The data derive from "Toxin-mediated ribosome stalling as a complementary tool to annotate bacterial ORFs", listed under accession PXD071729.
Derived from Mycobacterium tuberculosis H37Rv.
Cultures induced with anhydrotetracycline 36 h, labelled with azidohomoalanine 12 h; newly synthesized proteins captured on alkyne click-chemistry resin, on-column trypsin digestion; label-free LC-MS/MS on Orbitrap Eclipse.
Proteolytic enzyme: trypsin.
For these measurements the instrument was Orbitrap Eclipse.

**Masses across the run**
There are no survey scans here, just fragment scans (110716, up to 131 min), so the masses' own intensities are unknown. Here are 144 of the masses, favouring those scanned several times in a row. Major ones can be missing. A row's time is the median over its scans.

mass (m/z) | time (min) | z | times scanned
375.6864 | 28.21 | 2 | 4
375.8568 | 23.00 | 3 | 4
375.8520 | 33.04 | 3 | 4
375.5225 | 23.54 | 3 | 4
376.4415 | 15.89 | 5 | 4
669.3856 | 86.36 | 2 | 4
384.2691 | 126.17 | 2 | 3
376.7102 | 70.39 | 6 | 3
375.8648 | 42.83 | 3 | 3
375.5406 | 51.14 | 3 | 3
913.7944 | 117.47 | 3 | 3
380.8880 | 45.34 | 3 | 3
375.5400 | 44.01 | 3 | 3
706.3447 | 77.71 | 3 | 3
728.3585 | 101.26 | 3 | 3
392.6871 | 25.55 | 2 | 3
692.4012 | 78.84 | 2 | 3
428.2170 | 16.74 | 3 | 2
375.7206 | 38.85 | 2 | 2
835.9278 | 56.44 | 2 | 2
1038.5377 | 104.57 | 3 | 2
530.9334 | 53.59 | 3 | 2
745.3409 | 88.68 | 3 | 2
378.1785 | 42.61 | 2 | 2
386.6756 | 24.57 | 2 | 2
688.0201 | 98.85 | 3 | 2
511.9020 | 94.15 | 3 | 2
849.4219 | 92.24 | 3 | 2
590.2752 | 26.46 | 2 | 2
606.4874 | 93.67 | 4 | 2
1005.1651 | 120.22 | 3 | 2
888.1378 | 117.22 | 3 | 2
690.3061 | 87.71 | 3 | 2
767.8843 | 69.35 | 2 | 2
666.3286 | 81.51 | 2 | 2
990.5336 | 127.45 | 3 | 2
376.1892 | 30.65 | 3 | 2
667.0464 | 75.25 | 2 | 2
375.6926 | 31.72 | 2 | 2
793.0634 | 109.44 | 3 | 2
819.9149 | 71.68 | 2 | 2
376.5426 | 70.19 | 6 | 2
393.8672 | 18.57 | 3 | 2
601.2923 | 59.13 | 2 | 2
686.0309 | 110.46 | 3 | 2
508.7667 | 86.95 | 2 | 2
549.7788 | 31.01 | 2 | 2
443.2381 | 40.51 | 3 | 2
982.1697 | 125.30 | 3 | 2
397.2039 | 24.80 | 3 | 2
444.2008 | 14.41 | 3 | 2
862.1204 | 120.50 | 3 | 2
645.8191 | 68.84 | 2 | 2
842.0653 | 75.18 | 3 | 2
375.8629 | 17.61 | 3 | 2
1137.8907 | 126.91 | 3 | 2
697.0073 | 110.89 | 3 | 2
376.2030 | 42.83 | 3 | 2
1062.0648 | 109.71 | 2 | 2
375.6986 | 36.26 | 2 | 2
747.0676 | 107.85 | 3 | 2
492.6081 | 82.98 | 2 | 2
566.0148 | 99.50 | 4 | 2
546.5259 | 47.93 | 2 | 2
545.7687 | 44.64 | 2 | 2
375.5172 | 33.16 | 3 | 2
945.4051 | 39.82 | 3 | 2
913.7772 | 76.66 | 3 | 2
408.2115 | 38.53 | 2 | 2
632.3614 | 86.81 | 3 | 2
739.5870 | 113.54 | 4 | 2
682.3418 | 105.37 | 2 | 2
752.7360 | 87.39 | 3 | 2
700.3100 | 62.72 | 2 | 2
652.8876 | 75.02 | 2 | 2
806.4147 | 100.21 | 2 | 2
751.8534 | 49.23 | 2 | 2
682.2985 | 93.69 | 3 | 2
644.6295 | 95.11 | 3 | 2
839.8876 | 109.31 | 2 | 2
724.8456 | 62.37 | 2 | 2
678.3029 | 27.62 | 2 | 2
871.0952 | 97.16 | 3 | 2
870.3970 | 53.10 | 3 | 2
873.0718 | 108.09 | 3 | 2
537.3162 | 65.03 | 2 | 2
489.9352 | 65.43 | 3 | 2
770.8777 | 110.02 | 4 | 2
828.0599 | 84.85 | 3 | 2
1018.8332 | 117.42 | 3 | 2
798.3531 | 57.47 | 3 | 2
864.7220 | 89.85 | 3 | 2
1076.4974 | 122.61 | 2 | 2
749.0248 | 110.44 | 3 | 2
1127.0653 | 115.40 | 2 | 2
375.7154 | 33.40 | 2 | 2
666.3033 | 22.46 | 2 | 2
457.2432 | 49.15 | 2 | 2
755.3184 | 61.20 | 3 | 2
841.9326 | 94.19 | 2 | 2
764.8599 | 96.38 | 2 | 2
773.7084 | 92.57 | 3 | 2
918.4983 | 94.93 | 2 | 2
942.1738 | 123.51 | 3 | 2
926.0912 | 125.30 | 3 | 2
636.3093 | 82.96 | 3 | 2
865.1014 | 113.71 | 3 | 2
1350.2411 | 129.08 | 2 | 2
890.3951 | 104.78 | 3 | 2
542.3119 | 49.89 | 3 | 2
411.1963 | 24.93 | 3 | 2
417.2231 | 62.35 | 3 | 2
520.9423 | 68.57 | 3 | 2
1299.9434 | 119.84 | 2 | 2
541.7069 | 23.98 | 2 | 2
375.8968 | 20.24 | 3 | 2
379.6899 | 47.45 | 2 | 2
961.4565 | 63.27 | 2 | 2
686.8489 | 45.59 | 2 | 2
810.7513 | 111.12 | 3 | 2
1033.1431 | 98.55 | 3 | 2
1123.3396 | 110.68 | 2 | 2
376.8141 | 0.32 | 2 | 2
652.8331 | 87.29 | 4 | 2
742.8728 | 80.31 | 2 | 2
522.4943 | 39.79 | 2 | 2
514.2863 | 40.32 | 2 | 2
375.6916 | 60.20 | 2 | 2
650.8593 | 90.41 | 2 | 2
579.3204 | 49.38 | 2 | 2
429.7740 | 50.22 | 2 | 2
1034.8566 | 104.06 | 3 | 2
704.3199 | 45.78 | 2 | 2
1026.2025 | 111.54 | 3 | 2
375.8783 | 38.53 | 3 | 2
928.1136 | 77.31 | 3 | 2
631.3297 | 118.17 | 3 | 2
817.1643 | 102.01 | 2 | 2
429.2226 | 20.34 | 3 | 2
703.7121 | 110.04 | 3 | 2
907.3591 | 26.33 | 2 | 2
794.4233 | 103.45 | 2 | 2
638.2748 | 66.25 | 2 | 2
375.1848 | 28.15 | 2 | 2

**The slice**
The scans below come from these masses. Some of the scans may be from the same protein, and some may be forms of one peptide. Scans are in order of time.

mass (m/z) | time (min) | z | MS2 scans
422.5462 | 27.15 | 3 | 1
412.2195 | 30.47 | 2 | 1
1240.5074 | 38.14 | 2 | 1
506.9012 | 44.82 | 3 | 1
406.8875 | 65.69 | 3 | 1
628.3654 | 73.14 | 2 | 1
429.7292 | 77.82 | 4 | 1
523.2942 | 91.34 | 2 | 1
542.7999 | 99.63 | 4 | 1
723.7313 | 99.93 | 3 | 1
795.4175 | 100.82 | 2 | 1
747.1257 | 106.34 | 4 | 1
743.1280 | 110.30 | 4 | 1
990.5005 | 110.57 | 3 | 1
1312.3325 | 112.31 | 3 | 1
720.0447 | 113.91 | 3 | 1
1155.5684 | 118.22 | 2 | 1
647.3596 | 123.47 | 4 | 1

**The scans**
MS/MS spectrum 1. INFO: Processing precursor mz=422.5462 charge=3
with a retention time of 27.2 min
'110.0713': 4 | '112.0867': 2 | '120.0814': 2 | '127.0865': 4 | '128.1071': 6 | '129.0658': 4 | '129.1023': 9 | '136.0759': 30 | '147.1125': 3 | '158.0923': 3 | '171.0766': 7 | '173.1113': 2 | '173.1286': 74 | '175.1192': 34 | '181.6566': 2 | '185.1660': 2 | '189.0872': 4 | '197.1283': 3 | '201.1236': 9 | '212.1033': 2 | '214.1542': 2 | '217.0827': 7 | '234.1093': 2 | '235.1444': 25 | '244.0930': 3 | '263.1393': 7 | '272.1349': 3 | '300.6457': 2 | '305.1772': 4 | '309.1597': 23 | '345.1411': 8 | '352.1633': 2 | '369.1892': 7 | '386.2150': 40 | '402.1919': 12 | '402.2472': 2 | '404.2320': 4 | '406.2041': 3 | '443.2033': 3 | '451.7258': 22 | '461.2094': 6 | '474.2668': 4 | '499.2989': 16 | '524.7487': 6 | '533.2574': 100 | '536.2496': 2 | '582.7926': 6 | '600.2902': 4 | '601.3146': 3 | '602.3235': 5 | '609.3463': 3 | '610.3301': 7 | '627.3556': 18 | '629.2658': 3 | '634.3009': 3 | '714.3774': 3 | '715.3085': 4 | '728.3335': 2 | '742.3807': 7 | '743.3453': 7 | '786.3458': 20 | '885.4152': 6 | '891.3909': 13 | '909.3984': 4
Likeliest peptide: TVYVADRGNDR (very strong)
Marked peaks:
y1 +R 175.1192
y4 +GND 461.2094
y5^2+ +R 309.1597
y7^2+ +AD 402.1919
y8^2+ +V 451.7258
y9^2+ +Y 533.2574
y10^2+ +V 582.7926
b2 +TV 201.1236
y1-NH3 158.0923
y2-H2O 272.1349
y4-H2O 443.2033
y5-NH3 600.2902
y5-NH3^2+ 300.6457
y6-NH3 715.3085
y7-NH3 786.3458
y8-NH3 885.4152
y9-NH3^2+ 524.7487
a2 173.1286
int VY-CO 235.1444
int VY 263.1393
immonium R-NH3 112.0867
immonium Y 136.0759
Probable second peptide in the scan: TDQLPNR (2+), giving b2 217.0827, b3 345.1411, y3 386.2150, y4 499.2989, y5 627.3556, y6 742.3807

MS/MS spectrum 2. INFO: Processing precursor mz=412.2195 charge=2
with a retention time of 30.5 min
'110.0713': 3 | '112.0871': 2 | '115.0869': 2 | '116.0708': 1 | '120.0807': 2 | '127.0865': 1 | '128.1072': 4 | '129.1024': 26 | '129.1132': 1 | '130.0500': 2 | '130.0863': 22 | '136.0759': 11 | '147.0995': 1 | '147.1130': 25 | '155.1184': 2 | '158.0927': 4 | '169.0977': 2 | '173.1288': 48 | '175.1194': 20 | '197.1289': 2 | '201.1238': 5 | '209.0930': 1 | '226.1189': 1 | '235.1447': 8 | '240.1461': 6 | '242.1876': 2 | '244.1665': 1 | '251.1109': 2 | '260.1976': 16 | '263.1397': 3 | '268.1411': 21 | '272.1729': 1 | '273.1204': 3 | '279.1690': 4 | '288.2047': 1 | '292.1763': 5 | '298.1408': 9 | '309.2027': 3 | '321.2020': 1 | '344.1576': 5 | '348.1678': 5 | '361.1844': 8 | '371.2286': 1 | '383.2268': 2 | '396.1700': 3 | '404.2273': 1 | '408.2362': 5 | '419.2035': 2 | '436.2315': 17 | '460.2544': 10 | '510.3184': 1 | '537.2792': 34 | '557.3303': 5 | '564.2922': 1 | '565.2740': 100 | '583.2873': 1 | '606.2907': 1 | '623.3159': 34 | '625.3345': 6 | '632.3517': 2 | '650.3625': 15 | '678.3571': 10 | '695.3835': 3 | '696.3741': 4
Likeliest peptide: TVYVADR (strong)
Marked peaks:
y1 +R 175.1194
y3 +AD 361.1844
y4 +V 460.2544
y5 +Y 623.3159
b2 +TV 201.1238
y1-NH3 158.0927
y2-NH3 273.1204
y3-NH3 344.1576
y5-NH3 606.2907
a2 173.1288
immonium R-NH3 112.0871
immonium R 129.1132
immonium Y 136.0759

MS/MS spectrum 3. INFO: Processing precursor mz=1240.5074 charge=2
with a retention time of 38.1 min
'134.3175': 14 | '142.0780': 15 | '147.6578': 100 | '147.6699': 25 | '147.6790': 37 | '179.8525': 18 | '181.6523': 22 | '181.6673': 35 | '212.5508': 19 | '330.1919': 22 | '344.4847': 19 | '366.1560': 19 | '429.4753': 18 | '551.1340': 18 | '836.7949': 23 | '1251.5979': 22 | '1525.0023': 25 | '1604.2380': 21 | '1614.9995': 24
Likeliest peptide: not identified

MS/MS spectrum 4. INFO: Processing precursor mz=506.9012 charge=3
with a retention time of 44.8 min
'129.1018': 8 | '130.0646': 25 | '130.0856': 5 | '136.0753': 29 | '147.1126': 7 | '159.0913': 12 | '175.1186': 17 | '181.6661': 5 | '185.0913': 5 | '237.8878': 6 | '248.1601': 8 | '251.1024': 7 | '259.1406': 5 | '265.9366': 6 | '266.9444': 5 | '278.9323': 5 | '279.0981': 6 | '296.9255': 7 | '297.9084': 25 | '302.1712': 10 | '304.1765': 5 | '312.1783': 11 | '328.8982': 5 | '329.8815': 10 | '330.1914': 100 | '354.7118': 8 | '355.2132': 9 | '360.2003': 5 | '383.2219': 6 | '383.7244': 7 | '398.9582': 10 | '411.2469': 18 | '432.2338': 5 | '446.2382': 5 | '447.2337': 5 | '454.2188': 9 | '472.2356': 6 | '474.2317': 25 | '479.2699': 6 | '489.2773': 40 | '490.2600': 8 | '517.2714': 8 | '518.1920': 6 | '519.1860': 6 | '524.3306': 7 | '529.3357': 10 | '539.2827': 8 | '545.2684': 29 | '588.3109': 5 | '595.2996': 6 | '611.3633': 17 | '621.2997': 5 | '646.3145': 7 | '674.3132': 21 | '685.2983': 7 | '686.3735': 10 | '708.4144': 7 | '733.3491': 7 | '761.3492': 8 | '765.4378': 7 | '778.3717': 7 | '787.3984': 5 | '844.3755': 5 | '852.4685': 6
Likeliest peptide: none found

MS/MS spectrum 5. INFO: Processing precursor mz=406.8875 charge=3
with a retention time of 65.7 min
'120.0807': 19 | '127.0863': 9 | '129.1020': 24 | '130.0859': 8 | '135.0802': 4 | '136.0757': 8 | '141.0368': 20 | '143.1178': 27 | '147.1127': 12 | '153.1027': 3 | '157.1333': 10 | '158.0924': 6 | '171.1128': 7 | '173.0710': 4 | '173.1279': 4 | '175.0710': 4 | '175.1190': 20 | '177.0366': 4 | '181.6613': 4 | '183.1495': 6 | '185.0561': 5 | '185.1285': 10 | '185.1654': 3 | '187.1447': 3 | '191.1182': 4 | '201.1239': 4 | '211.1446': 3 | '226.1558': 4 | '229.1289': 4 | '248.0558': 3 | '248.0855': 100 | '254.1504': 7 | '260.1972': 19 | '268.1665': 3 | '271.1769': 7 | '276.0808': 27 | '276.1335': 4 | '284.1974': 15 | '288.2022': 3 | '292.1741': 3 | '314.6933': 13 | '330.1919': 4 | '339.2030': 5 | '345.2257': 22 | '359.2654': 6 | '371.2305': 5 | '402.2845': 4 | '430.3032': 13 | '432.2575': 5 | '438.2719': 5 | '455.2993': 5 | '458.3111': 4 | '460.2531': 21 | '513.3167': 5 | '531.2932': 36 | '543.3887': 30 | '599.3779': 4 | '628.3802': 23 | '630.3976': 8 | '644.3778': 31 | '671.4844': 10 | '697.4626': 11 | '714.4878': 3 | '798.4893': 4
Likeliest peptide: DSAFGIPEVKR (very strong)
Marked peaks:
y1 +R 175.1190
y3 +VK 402.2845
y5 +PE 628.3802
y5^2+ 314.6933
y6^2+ +I 371.2305
y7 +G 798.4893
y1-NH3 158.0924
y4-H2O 513.3167
b2-H2O 185.0561
a2 175.0710
immonium F 120.0807
Probable second peptide in the scan: GLLADVAR (2+), giving b2 171.1128, b3 284.1974, y3 345.2257, y4 460.2531, y5 531.2932, y6 644.3778

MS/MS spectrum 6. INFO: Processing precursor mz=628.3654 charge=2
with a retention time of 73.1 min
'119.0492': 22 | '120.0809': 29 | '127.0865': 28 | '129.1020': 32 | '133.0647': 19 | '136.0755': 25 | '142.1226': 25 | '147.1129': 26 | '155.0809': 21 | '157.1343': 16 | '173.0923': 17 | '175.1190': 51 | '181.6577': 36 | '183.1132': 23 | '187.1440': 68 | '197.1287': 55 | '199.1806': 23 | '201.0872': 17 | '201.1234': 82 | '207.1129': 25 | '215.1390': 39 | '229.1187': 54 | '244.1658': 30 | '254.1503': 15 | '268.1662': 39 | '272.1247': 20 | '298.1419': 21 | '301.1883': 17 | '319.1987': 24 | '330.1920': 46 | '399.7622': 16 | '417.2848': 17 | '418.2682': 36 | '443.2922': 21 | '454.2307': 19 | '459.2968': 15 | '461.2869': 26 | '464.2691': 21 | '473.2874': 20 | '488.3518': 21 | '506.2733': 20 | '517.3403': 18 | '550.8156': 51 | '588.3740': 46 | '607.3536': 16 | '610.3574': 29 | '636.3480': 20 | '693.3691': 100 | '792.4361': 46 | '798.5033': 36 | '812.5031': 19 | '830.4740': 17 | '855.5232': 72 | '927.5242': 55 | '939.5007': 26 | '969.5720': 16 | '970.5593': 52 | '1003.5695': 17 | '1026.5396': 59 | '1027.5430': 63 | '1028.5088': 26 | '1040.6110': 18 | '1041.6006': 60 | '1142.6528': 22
Likeliest peptide: ITAN(deam)GPLAVVATK (very strong)
Marked peaks:
y1 +K 147.1129
y3 +AT 319.1987
y4 +V 418.2682
y5 +V 517.3403
y6 +A 588.3740
y8 +PL 798.5033
y8^2+ 399.7622
y9 +G 855.5232
y10 +N(deam) 970.5593
y11 +A 1041.6006
y12 +T 1142.6528
b2 +IT 215.1390
y1-H2O 129.1020
y3-H2O 301.1883
b2-H2O 197.1287
b3-H2O 268.1662
a2 187.1440

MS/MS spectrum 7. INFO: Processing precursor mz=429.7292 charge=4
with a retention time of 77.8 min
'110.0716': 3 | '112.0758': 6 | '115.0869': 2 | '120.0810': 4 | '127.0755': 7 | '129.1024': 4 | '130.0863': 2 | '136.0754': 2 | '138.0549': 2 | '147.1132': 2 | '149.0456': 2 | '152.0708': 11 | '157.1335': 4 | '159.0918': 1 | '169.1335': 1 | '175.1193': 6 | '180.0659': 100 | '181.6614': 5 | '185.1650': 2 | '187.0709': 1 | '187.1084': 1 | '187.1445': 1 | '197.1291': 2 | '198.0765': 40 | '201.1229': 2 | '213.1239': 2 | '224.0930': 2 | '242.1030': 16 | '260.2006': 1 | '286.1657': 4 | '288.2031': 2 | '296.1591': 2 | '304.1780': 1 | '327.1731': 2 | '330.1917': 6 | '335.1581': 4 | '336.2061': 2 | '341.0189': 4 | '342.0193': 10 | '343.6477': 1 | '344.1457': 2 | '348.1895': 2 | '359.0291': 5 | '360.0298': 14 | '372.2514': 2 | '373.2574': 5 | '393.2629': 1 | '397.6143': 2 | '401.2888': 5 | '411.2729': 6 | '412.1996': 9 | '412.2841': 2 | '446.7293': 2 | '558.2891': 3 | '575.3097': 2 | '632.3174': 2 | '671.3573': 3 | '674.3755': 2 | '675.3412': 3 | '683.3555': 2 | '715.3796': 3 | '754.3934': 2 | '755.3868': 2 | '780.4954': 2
Likeliest peptide: QIAAALDAAHANGVTHR (weak)
Marked peaks:
y1 +R 175.1193
y6 683.3555
y7 +A 754.3934
b3-NH3 296.1591
immonium H 110.0716

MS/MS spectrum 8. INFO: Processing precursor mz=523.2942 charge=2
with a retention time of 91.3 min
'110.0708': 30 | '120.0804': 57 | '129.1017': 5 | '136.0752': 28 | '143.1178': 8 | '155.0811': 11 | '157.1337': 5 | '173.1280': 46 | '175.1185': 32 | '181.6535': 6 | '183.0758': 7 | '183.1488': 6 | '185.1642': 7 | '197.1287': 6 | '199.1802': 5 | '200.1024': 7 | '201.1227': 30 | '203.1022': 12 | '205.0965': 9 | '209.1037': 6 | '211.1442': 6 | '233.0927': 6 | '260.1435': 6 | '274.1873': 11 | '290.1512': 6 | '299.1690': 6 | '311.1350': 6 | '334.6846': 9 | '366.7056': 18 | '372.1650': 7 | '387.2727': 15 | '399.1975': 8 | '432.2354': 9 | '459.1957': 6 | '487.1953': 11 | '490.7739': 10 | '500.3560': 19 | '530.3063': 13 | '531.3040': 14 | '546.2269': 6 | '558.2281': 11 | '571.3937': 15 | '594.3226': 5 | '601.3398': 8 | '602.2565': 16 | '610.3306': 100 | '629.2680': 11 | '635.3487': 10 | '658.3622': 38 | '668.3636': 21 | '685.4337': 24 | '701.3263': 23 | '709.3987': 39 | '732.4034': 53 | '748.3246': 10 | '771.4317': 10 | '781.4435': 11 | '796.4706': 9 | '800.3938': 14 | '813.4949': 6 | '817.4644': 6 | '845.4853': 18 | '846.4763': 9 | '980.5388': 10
Likeliest peptide: WSSGQLIVR (strong)
Marked peaks:
y1 +R 175.1185
y2 +V 274.1873
y3 +I 387.2727
y4 +L 500.3560
y6 +GQ 685.4337
b5 546.2269
Probable second peptide in the scan: QAQYVAQLHVWAR (3+), giving b2 200.1024, y3 432.2354, y4 531.3040, y5 668.3636, y6 781.4435, y8 980.5388

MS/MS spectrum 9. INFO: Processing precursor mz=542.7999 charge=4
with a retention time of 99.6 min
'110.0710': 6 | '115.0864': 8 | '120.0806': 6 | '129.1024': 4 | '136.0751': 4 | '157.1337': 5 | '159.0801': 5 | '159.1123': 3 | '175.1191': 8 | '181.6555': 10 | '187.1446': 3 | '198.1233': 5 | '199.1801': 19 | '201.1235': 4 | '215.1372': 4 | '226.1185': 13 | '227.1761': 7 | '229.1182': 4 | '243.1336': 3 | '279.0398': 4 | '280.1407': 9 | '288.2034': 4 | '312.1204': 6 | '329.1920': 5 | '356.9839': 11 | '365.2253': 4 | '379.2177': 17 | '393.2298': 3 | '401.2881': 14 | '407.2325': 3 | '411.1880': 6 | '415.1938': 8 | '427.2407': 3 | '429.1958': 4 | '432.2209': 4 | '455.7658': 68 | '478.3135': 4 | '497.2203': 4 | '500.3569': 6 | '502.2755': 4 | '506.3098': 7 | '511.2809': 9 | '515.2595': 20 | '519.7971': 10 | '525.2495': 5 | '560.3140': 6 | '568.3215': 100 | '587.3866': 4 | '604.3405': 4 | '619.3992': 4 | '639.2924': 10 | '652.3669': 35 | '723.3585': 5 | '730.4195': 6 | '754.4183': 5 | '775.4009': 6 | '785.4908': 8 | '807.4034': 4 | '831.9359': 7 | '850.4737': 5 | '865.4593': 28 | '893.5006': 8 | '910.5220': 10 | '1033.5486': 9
Likeliest peptide: LIAAHLMDPAPQPSQLRPGR (very strong)
Marked peaks:
y1 +R 175.1191
y3 +PG 329.1920
y7^2+ 407.2325
y8 +P 910.5220
y8^2+ 455.7658
y9^2+ +Q 519.7971
y10^2+ +P 568.3215
y10^3+ 379.2177
y12^2+ +PA 652.3669
y14^2+ +MD 775.4009
y15^2+ +L 831.9359
b2 +LI 227.1761
b5 +AAH 506.3098
b6 +L 619.3992
b8 +MD 865.4593
b10 +PA 1033.5486
y8-NH3 893.5006
y9-NH3^2+ 511.2809
a2 199.1801
a5 478.3135
int PQ-CO 198.1233
int PQ 226.1185
int AAH 280.1407
int HLMD 497.2203
immonium H 110.0710

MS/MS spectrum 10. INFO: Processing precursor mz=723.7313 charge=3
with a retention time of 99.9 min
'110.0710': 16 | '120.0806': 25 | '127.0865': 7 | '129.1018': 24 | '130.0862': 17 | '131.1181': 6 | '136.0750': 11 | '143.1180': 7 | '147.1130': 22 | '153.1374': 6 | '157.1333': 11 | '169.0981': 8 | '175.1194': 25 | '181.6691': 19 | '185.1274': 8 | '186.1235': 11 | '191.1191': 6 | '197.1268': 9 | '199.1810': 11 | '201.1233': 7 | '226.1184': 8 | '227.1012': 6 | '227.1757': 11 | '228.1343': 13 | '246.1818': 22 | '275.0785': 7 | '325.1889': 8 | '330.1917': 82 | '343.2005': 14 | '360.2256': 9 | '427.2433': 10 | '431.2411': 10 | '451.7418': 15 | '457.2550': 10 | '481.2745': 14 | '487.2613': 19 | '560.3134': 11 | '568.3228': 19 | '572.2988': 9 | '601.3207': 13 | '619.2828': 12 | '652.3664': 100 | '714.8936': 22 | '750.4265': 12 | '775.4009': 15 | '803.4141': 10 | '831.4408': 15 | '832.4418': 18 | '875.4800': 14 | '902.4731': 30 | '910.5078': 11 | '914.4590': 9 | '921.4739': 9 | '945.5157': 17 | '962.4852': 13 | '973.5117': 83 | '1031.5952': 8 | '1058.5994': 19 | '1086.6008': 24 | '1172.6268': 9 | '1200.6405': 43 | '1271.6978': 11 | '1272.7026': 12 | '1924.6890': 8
Likeliest peptide: LIAAHLMDPAPQPSQLRPGR with an M+1 precursor (strong)
Marked peaks:
y1 +R 175.1194
y10^2+ 568.3228
y12^2+ +PA 652.3664
y14^2+ +MD 775.4009
b2 +LI 227.1757
a2 199.1810
immonium H 110.0710

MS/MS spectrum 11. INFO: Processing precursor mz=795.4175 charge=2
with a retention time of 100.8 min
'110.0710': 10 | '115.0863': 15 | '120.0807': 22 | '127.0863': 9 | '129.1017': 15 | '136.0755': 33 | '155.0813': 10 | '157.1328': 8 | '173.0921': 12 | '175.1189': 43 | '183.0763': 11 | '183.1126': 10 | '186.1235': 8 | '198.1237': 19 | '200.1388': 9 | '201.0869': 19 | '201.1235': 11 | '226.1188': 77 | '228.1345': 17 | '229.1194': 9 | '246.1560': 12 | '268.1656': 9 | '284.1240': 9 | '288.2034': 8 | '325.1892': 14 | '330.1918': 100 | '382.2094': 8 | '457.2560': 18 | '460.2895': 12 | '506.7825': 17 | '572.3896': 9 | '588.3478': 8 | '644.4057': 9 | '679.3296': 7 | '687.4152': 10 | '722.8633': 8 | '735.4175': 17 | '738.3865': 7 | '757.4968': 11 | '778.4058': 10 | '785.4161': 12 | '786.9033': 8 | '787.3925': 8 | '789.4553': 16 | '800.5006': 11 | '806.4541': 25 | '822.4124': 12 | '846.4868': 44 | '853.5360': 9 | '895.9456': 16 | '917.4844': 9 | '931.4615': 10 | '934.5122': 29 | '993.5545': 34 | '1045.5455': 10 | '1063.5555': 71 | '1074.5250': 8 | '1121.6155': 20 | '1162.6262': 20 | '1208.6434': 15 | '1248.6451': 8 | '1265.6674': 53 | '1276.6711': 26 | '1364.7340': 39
Likeliest peptide: PQVGSQFGPYQLLR (strong)
Marked peaks:
y1 +R 175.1189
y2 +L 288.2034
y7 846.4868
y8 +F 993.5545
y9 +Q 1121.6155
y10 +S 1208.6434
y11 +G 1265.6674
y12 +V 1364.7340
b2 +PQ 226.1188
b3 +V 325.1892
b4 +G 382.2094
y11-NH3 1248.6451
y13-NH3^2+ 738.3865
a2 198.1237
immonium F 120.0807
immonium Y 136.0755

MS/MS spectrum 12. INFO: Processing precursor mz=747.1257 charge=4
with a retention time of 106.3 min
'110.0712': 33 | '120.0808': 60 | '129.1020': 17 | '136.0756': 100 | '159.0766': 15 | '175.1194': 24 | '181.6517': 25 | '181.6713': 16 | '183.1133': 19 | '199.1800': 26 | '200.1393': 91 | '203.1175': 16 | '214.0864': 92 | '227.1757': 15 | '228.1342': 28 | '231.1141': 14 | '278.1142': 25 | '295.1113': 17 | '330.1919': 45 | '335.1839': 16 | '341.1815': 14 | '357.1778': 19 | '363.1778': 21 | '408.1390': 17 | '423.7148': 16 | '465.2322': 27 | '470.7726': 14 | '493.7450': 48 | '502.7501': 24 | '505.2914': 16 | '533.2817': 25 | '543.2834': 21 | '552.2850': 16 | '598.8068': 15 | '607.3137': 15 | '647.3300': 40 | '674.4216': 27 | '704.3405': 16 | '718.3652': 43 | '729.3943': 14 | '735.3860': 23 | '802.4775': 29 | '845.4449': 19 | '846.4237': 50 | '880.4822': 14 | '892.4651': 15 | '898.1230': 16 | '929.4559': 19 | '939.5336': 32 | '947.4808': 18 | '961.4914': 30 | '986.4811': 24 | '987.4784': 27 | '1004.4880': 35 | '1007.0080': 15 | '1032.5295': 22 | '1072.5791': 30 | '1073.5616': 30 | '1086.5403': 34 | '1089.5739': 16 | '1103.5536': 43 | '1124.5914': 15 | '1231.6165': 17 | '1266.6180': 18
Likeliest peptide: FM(ox)SAGDLAIAAHDALTTSEQHQATTILR (strong)
Marked peaks:
y1 +R 175.1194
y6 674.4216
y7 +Q 802.4775
y8 +H 939.5336
y17^2+ 961.4914
y19^2+ +AA 1032.5295
y21^2+ +AI 1124.5914
b2 +FM(ox) 295.1113
b2-CH4SO 231.1141
immonium H 110.0712
immonium F 120.0808

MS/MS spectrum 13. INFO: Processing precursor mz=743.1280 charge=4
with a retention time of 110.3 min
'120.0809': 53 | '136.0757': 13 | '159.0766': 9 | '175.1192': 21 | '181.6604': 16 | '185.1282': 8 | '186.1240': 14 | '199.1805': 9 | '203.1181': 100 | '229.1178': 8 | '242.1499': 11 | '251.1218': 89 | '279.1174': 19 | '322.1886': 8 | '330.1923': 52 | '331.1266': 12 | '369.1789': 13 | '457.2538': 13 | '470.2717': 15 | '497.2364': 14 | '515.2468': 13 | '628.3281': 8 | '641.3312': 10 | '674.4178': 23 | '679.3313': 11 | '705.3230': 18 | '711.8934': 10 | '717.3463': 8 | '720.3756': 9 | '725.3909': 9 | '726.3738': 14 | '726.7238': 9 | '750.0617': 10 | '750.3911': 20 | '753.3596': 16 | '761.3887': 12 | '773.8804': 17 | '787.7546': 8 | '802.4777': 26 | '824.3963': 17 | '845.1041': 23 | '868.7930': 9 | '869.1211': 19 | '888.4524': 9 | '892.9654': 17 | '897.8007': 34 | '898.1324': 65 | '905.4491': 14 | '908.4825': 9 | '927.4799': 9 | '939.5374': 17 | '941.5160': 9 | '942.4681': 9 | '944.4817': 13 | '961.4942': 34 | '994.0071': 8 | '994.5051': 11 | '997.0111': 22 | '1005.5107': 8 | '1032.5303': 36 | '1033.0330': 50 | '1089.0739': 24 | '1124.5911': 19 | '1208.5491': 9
Compared with scan 12, the neutral mass is about 15.99 Da lighter. Recurring here: that scan's y1, y6, y7, y8, y17^2+, y19^2+ and y21^2+. Shifted by that mass: that scan's b2 to 279.1174.
Likeliest peptide: FMSAGDLAIAAHDALTTSEQHQATTILR (very strong)
Marked peaks:
y1 +R 175.1192
y6 674.4178
y7 +Q 802.4777
y8 +H 939.5374
y8^2+ 470.2717
y16^2+ 892.9654
y17^2+ +H 961.4942
y17^3+ 641.3312
y18^2+ +A 997.0111
y19^2+ +A 1032.5303
y20^2+ +I 1089.0739
y20^3+ 726.3738
y21^2+ +A 1124.5911
y21^3+ 750.0617
y22^3+ +L 787.7546
y24^3+ +GD 845.1041
y25^3+ +A 868.7930
y26^3+ +S 897.8007
b2 +FM 279.1174
a2 251.1218
int SA 159.0766
int LA 185.1282
int DL 229.1178
int SAGD 331.1266
immonium F 120.0809
y21^3+ 13C 750.3911
y25^3+ 13C 869.1211
y26^3+ 13C 898.1324
y19^2+ 13C 1033.0330

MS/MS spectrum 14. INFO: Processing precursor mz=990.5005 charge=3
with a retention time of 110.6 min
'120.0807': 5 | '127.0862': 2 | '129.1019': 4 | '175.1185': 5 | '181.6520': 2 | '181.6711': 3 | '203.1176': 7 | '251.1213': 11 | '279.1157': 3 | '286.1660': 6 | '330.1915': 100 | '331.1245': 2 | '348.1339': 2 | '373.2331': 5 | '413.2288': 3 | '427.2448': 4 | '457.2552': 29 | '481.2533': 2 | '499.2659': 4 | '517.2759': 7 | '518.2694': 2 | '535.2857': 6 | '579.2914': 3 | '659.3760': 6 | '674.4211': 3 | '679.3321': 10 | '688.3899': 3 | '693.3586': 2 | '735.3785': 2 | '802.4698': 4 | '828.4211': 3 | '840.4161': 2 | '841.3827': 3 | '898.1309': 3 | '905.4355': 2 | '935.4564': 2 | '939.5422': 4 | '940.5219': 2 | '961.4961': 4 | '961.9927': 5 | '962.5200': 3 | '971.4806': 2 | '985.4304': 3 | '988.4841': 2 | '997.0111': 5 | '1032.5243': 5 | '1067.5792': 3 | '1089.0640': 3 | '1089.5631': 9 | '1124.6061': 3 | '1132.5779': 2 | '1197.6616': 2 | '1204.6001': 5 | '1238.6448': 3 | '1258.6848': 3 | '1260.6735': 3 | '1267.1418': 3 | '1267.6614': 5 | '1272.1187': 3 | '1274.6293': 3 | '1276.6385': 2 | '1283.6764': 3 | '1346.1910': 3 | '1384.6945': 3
The same neutral mass as scan 13, in a different charge state and at about the same time. The peaks in common include that scan's y6, y7, y8, y17^2+, y18^2+, y19^2+, y20^2+ and y21^2+.
Likeliest peptide: FMSAGDLAIAAHDALTTSEQHQATTILR (very strong)
Marked peaks:
y1 +R 175.1185
y6 674.4211
y7 +Q 802.4698
y8 +H 939.5422
y9 +Q 1067.5792
y11 +SE 1283.6764
y12 +T 1384.6945
y17^2+ 961.4961
y18^2+ +A 997.0111
y19^2+ +A 1032.5243
y20^2+ +I 1089.0640
y21^2+ +A 1124.6061
y23^2+ +DL 1238.6448
y24^2+ +G 1267.1418
y26^2+ +SA 1346.1910
b2 +FM 279.1157
y18-NH3^2+ 988.4841
b3-H2O 348.1339
a2 251.1213
int SAGD 331.1245
immonium F 120.0807
y17^2+ 13C 961.9927

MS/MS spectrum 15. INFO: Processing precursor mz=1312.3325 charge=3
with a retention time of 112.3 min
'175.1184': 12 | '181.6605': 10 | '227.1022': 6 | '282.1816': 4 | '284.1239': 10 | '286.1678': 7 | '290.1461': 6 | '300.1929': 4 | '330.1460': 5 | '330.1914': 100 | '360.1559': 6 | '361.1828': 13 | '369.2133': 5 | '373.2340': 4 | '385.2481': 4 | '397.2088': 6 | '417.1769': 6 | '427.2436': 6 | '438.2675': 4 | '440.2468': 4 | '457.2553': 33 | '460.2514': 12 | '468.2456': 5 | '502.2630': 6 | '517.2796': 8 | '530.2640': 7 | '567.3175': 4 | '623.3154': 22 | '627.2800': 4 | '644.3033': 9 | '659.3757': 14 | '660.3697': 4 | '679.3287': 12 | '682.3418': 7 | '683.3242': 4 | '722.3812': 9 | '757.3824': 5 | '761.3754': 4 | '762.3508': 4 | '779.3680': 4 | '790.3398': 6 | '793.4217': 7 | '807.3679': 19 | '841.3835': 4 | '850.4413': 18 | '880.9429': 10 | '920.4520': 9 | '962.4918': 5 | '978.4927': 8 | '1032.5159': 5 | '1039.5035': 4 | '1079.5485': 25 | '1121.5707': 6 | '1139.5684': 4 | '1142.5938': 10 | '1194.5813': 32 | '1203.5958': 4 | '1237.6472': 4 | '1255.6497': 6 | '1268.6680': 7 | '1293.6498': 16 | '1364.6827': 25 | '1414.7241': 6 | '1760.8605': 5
Likeliest peptide: VVTLAAGSNNQTVLPFDGLNYPEGLAVDTQGAVYVADR (strong)
Marked peaks:
y1 +R 175.1184
y2 +D 290.1461
y3 +A 361.1828
y4 +V 460.2514
y5 +Y 623.3154
y6 +V 722.3812
y7 +A 793.4217
y7^2+ 397.2088
y8 +G 850.4413
y9 +Q 978.4927
y10 +T 1079.5485
y11 +D 1194.5813
y12 +V 1293.6498
y13 +A 1364.6827
y17 1760.8605
y17^2+ 880.9429
y18^2+ +Y 962.4918
b3 +VVT 300.1929
b13 1255.6497
b3-H2O 282.1816
b12-NH3 1139.5684
b13-H2O 1237.6472
int PEG 284.1239
int PFD 360.1559
int PFDG 417.1769
int PEGLA 468.2456
int PFDGL 530.2640
int PEGLAV 567.3175
int PFDGLN 644.3033

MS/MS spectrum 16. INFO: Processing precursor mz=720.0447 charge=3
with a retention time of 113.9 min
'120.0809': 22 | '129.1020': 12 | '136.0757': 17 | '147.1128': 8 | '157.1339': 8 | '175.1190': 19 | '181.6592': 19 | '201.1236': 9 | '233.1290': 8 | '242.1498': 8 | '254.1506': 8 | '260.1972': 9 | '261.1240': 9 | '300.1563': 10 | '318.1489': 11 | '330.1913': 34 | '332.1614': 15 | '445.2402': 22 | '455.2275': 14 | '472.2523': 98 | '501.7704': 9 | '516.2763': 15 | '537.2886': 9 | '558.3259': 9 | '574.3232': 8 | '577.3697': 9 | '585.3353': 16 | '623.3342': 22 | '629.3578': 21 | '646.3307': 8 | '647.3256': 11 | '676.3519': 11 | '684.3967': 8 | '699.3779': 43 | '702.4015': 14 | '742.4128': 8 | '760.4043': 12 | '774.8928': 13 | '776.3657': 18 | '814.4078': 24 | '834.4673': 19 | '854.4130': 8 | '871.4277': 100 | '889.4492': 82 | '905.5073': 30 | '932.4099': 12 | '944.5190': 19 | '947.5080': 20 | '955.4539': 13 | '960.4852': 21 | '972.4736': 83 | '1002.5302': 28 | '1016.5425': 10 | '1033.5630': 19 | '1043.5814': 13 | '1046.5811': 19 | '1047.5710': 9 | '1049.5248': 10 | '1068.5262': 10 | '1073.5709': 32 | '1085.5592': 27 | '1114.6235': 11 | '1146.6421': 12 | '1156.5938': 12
Likeliest peptide: IPYAIAMELALTGDNLPAER (very strong)
Marked peaks:
y1 +R 175.1190
y4 +PAE 472.2523
y5 +L 585.3353
y6 +N 699.3779
y7 +D 814.4078
y8 +G 871.4277
y9 +T 972.4736
y10 +L 1085.5592
y11 +A 1156.5938
b4 445.2402
b5 +I 558.3259
b7 +AM 760.4043
b8 +E 889.4492
b9 +L 1002.5302
b10 +A 1073.5709
y4-NH3 455.2275
y9-NH3 955.4539
y10-NH3 1068.5262
int PY-CO 233.1290
int PY 261.1240
int PYA 332.1614
int PYAIAM 647.3256
immonium Y 136.0757
Probable second peptide in the scan: M(ox)AVEADLADLAVYEALLAHK (3+), giving y1 147.1128, b3 318.1489, y8 944.5190, y9 1043.5814, y10 1114.6235

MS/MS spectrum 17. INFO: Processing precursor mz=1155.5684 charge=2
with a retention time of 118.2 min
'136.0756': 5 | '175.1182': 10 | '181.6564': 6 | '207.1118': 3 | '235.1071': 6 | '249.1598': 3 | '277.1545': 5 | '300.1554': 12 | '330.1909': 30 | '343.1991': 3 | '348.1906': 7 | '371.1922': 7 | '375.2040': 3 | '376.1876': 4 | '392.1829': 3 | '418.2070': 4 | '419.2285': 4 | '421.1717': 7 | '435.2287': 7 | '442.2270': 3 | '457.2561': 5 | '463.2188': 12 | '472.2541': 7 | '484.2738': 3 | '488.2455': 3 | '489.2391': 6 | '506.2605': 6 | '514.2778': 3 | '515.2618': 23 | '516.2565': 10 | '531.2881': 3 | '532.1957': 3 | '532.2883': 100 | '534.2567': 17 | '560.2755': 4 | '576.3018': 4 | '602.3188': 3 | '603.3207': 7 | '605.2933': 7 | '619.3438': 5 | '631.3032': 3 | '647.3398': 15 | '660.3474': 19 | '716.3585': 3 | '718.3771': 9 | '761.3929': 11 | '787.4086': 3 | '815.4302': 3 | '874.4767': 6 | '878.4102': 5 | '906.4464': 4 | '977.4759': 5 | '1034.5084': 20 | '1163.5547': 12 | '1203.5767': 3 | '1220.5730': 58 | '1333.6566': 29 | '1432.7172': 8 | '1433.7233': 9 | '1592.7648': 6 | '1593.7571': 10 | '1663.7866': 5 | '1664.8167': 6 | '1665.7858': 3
Likeliest peptide: ADIYALAC(cam)VLGEC(cam)LTGAPPYR (very strong)
Marked peaks:
y1 +R 175.1182
y4 +PPY 532.2883
y5 +A 603.3207
y6 +G 660.3474
y7 +T 761.3929
y8 +L 874.4767
y9 +C(cam) 1034.5084
y10 +E 1163.5547
y11 +G 1220.5730
y12 +L 1333.6566
y13 +V 1432.7172
y14 +C(cam) 1592.7648
y15 +A 1663.7866
b3 +ADI 300.1554
b4 +Y 463.2188
b5 +A 534.2567
b6 +L 647.3398
b7 +A 718.3771
b8 +C(cam) 878.4102
b9 +V 977.4759
y3-NH3 418.2070
y4-H2O 514.2778
y4-NH3 515.2618
a5 506.2605
a6 619.3438
int YA-CO 207.1118
int YA 235.1071
int IY-CO 249.1598
int IY 277.1545
int LTGA 343.1991
int IYA 348.1906
int DIY 392.1829
int YALA 419.2285
immonium Y 136.0756
y13 13C 1433.7233
y14 13C 1593.7571

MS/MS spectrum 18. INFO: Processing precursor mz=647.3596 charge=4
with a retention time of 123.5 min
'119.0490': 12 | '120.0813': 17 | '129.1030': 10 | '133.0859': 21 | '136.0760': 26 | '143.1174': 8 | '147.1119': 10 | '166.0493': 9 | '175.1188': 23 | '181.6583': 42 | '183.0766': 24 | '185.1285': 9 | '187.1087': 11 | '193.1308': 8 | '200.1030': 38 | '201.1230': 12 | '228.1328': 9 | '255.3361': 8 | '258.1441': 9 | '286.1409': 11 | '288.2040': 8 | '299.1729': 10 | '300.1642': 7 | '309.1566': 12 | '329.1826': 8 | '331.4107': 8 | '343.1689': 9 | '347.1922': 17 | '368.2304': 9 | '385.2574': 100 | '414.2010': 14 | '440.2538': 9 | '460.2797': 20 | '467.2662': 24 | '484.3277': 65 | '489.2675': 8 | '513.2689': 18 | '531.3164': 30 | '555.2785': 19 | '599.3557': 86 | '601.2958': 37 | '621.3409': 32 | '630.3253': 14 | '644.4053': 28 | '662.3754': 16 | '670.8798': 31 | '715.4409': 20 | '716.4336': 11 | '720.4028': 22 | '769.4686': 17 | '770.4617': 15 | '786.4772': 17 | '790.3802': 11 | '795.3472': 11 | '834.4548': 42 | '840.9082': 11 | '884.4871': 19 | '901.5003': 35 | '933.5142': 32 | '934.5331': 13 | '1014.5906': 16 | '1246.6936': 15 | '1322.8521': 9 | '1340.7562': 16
Likeliest peptide: AHELGLVNVLAEPGTALDAAIALAEK (very strong)
Marked peaks:
y1 +K 147.1119
y3 +AE 347.1922
y4 +L 460.2797
y5 +A 531.3164
y6 +I 644.4053
y7 +A 715.4409
y8 +A 786.4772
y9 +D 901.5003
y10 +L 1014.5906
y14 1340.7562
y14^2+ 670.8798
b6 621.3409
b7 +V 720.4028
b8 +N 834.4548
b9 +V 933.5142
b9^2+ 467.2662
b12 +LAE 1246.6936
y1-H2O 129.1030
y2-H2O 258.1441
y3-H2O 329.1826
y9-NH3 884.4871
y14-NH3^2+ 662.3754
int PGTAL 440.2538
int PGTALD 555.2785

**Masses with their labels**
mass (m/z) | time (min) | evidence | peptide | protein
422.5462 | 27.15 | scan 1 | TVYVADRGNDR | pknD
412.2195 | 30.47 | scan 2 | TVYVADR | pknD
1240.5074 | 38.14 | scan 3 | unknown | -
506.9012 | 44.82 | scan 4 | unknown | -
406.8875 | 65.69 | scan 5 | DSAFGIPEVKR | echA1
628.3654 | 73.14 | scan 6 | ITAN(deam)GPLAVVATK | echA1
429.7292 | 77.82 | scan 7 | QIAAALDAAHANGVTHR (uncertain) | pknD, if the peptide is right
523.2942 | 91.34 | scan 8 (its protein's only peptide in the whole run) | WSSGQLIVR | Rv0194 (rests on one peptide)
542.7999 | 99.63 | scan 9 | LIAAHLMDPAPQPSQLRPGR | pknD
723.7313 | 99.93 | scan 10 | LIAAHLMDPAPQPSQLRPGR with an M+1 precursor | pknD
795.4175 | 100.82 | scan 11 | PQVGSQFGPYQLLR | pknD
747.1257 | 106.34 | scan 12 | FM(ox)SAGDLAIAAHDALTTSEQHQATTILR | pknD
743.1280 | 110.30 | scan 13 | FMSAGDLAIAAHDALTTSEQHQATTILR | pknD
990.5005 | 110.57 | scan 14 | FMSAGDLAIAAHDALTTSEQHQATTILR | pknD
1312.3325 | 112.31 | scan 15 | VVTLAAGSNNQTVLPFDGLNYPEGLAVDTQGAVYVADR | pknD
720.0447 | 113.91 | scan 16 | IPYAIAMELALTGDNLPAER | echA1
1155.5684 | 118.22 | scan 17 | ADIYALAC(cam)VLGEC(cam)LTGAPPYR | pknD
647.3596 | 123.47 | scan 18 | AHELGLVNVLAEPGTALDAAIALAEK | echA1

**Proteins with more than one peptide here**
- Scans 1, 2, 9, 10, 11, 12, 13, 14, 15 and 17: 7 peptides of Serine/threonine-protein kinase PknD (pknD, P9WI79). These scans cover residues 6-19, 195-215, 222-241, 262-289, 491-528 and 648-658 of its 664 residues. Scan 7 may belong here too.
- Scans 5, 6, 16 and 18: 4 peptides of Enoyl-CoA hydratase EchA19 (echA1, P96404). These scans cover residues 129-139 and 155-213 of its 262 residues.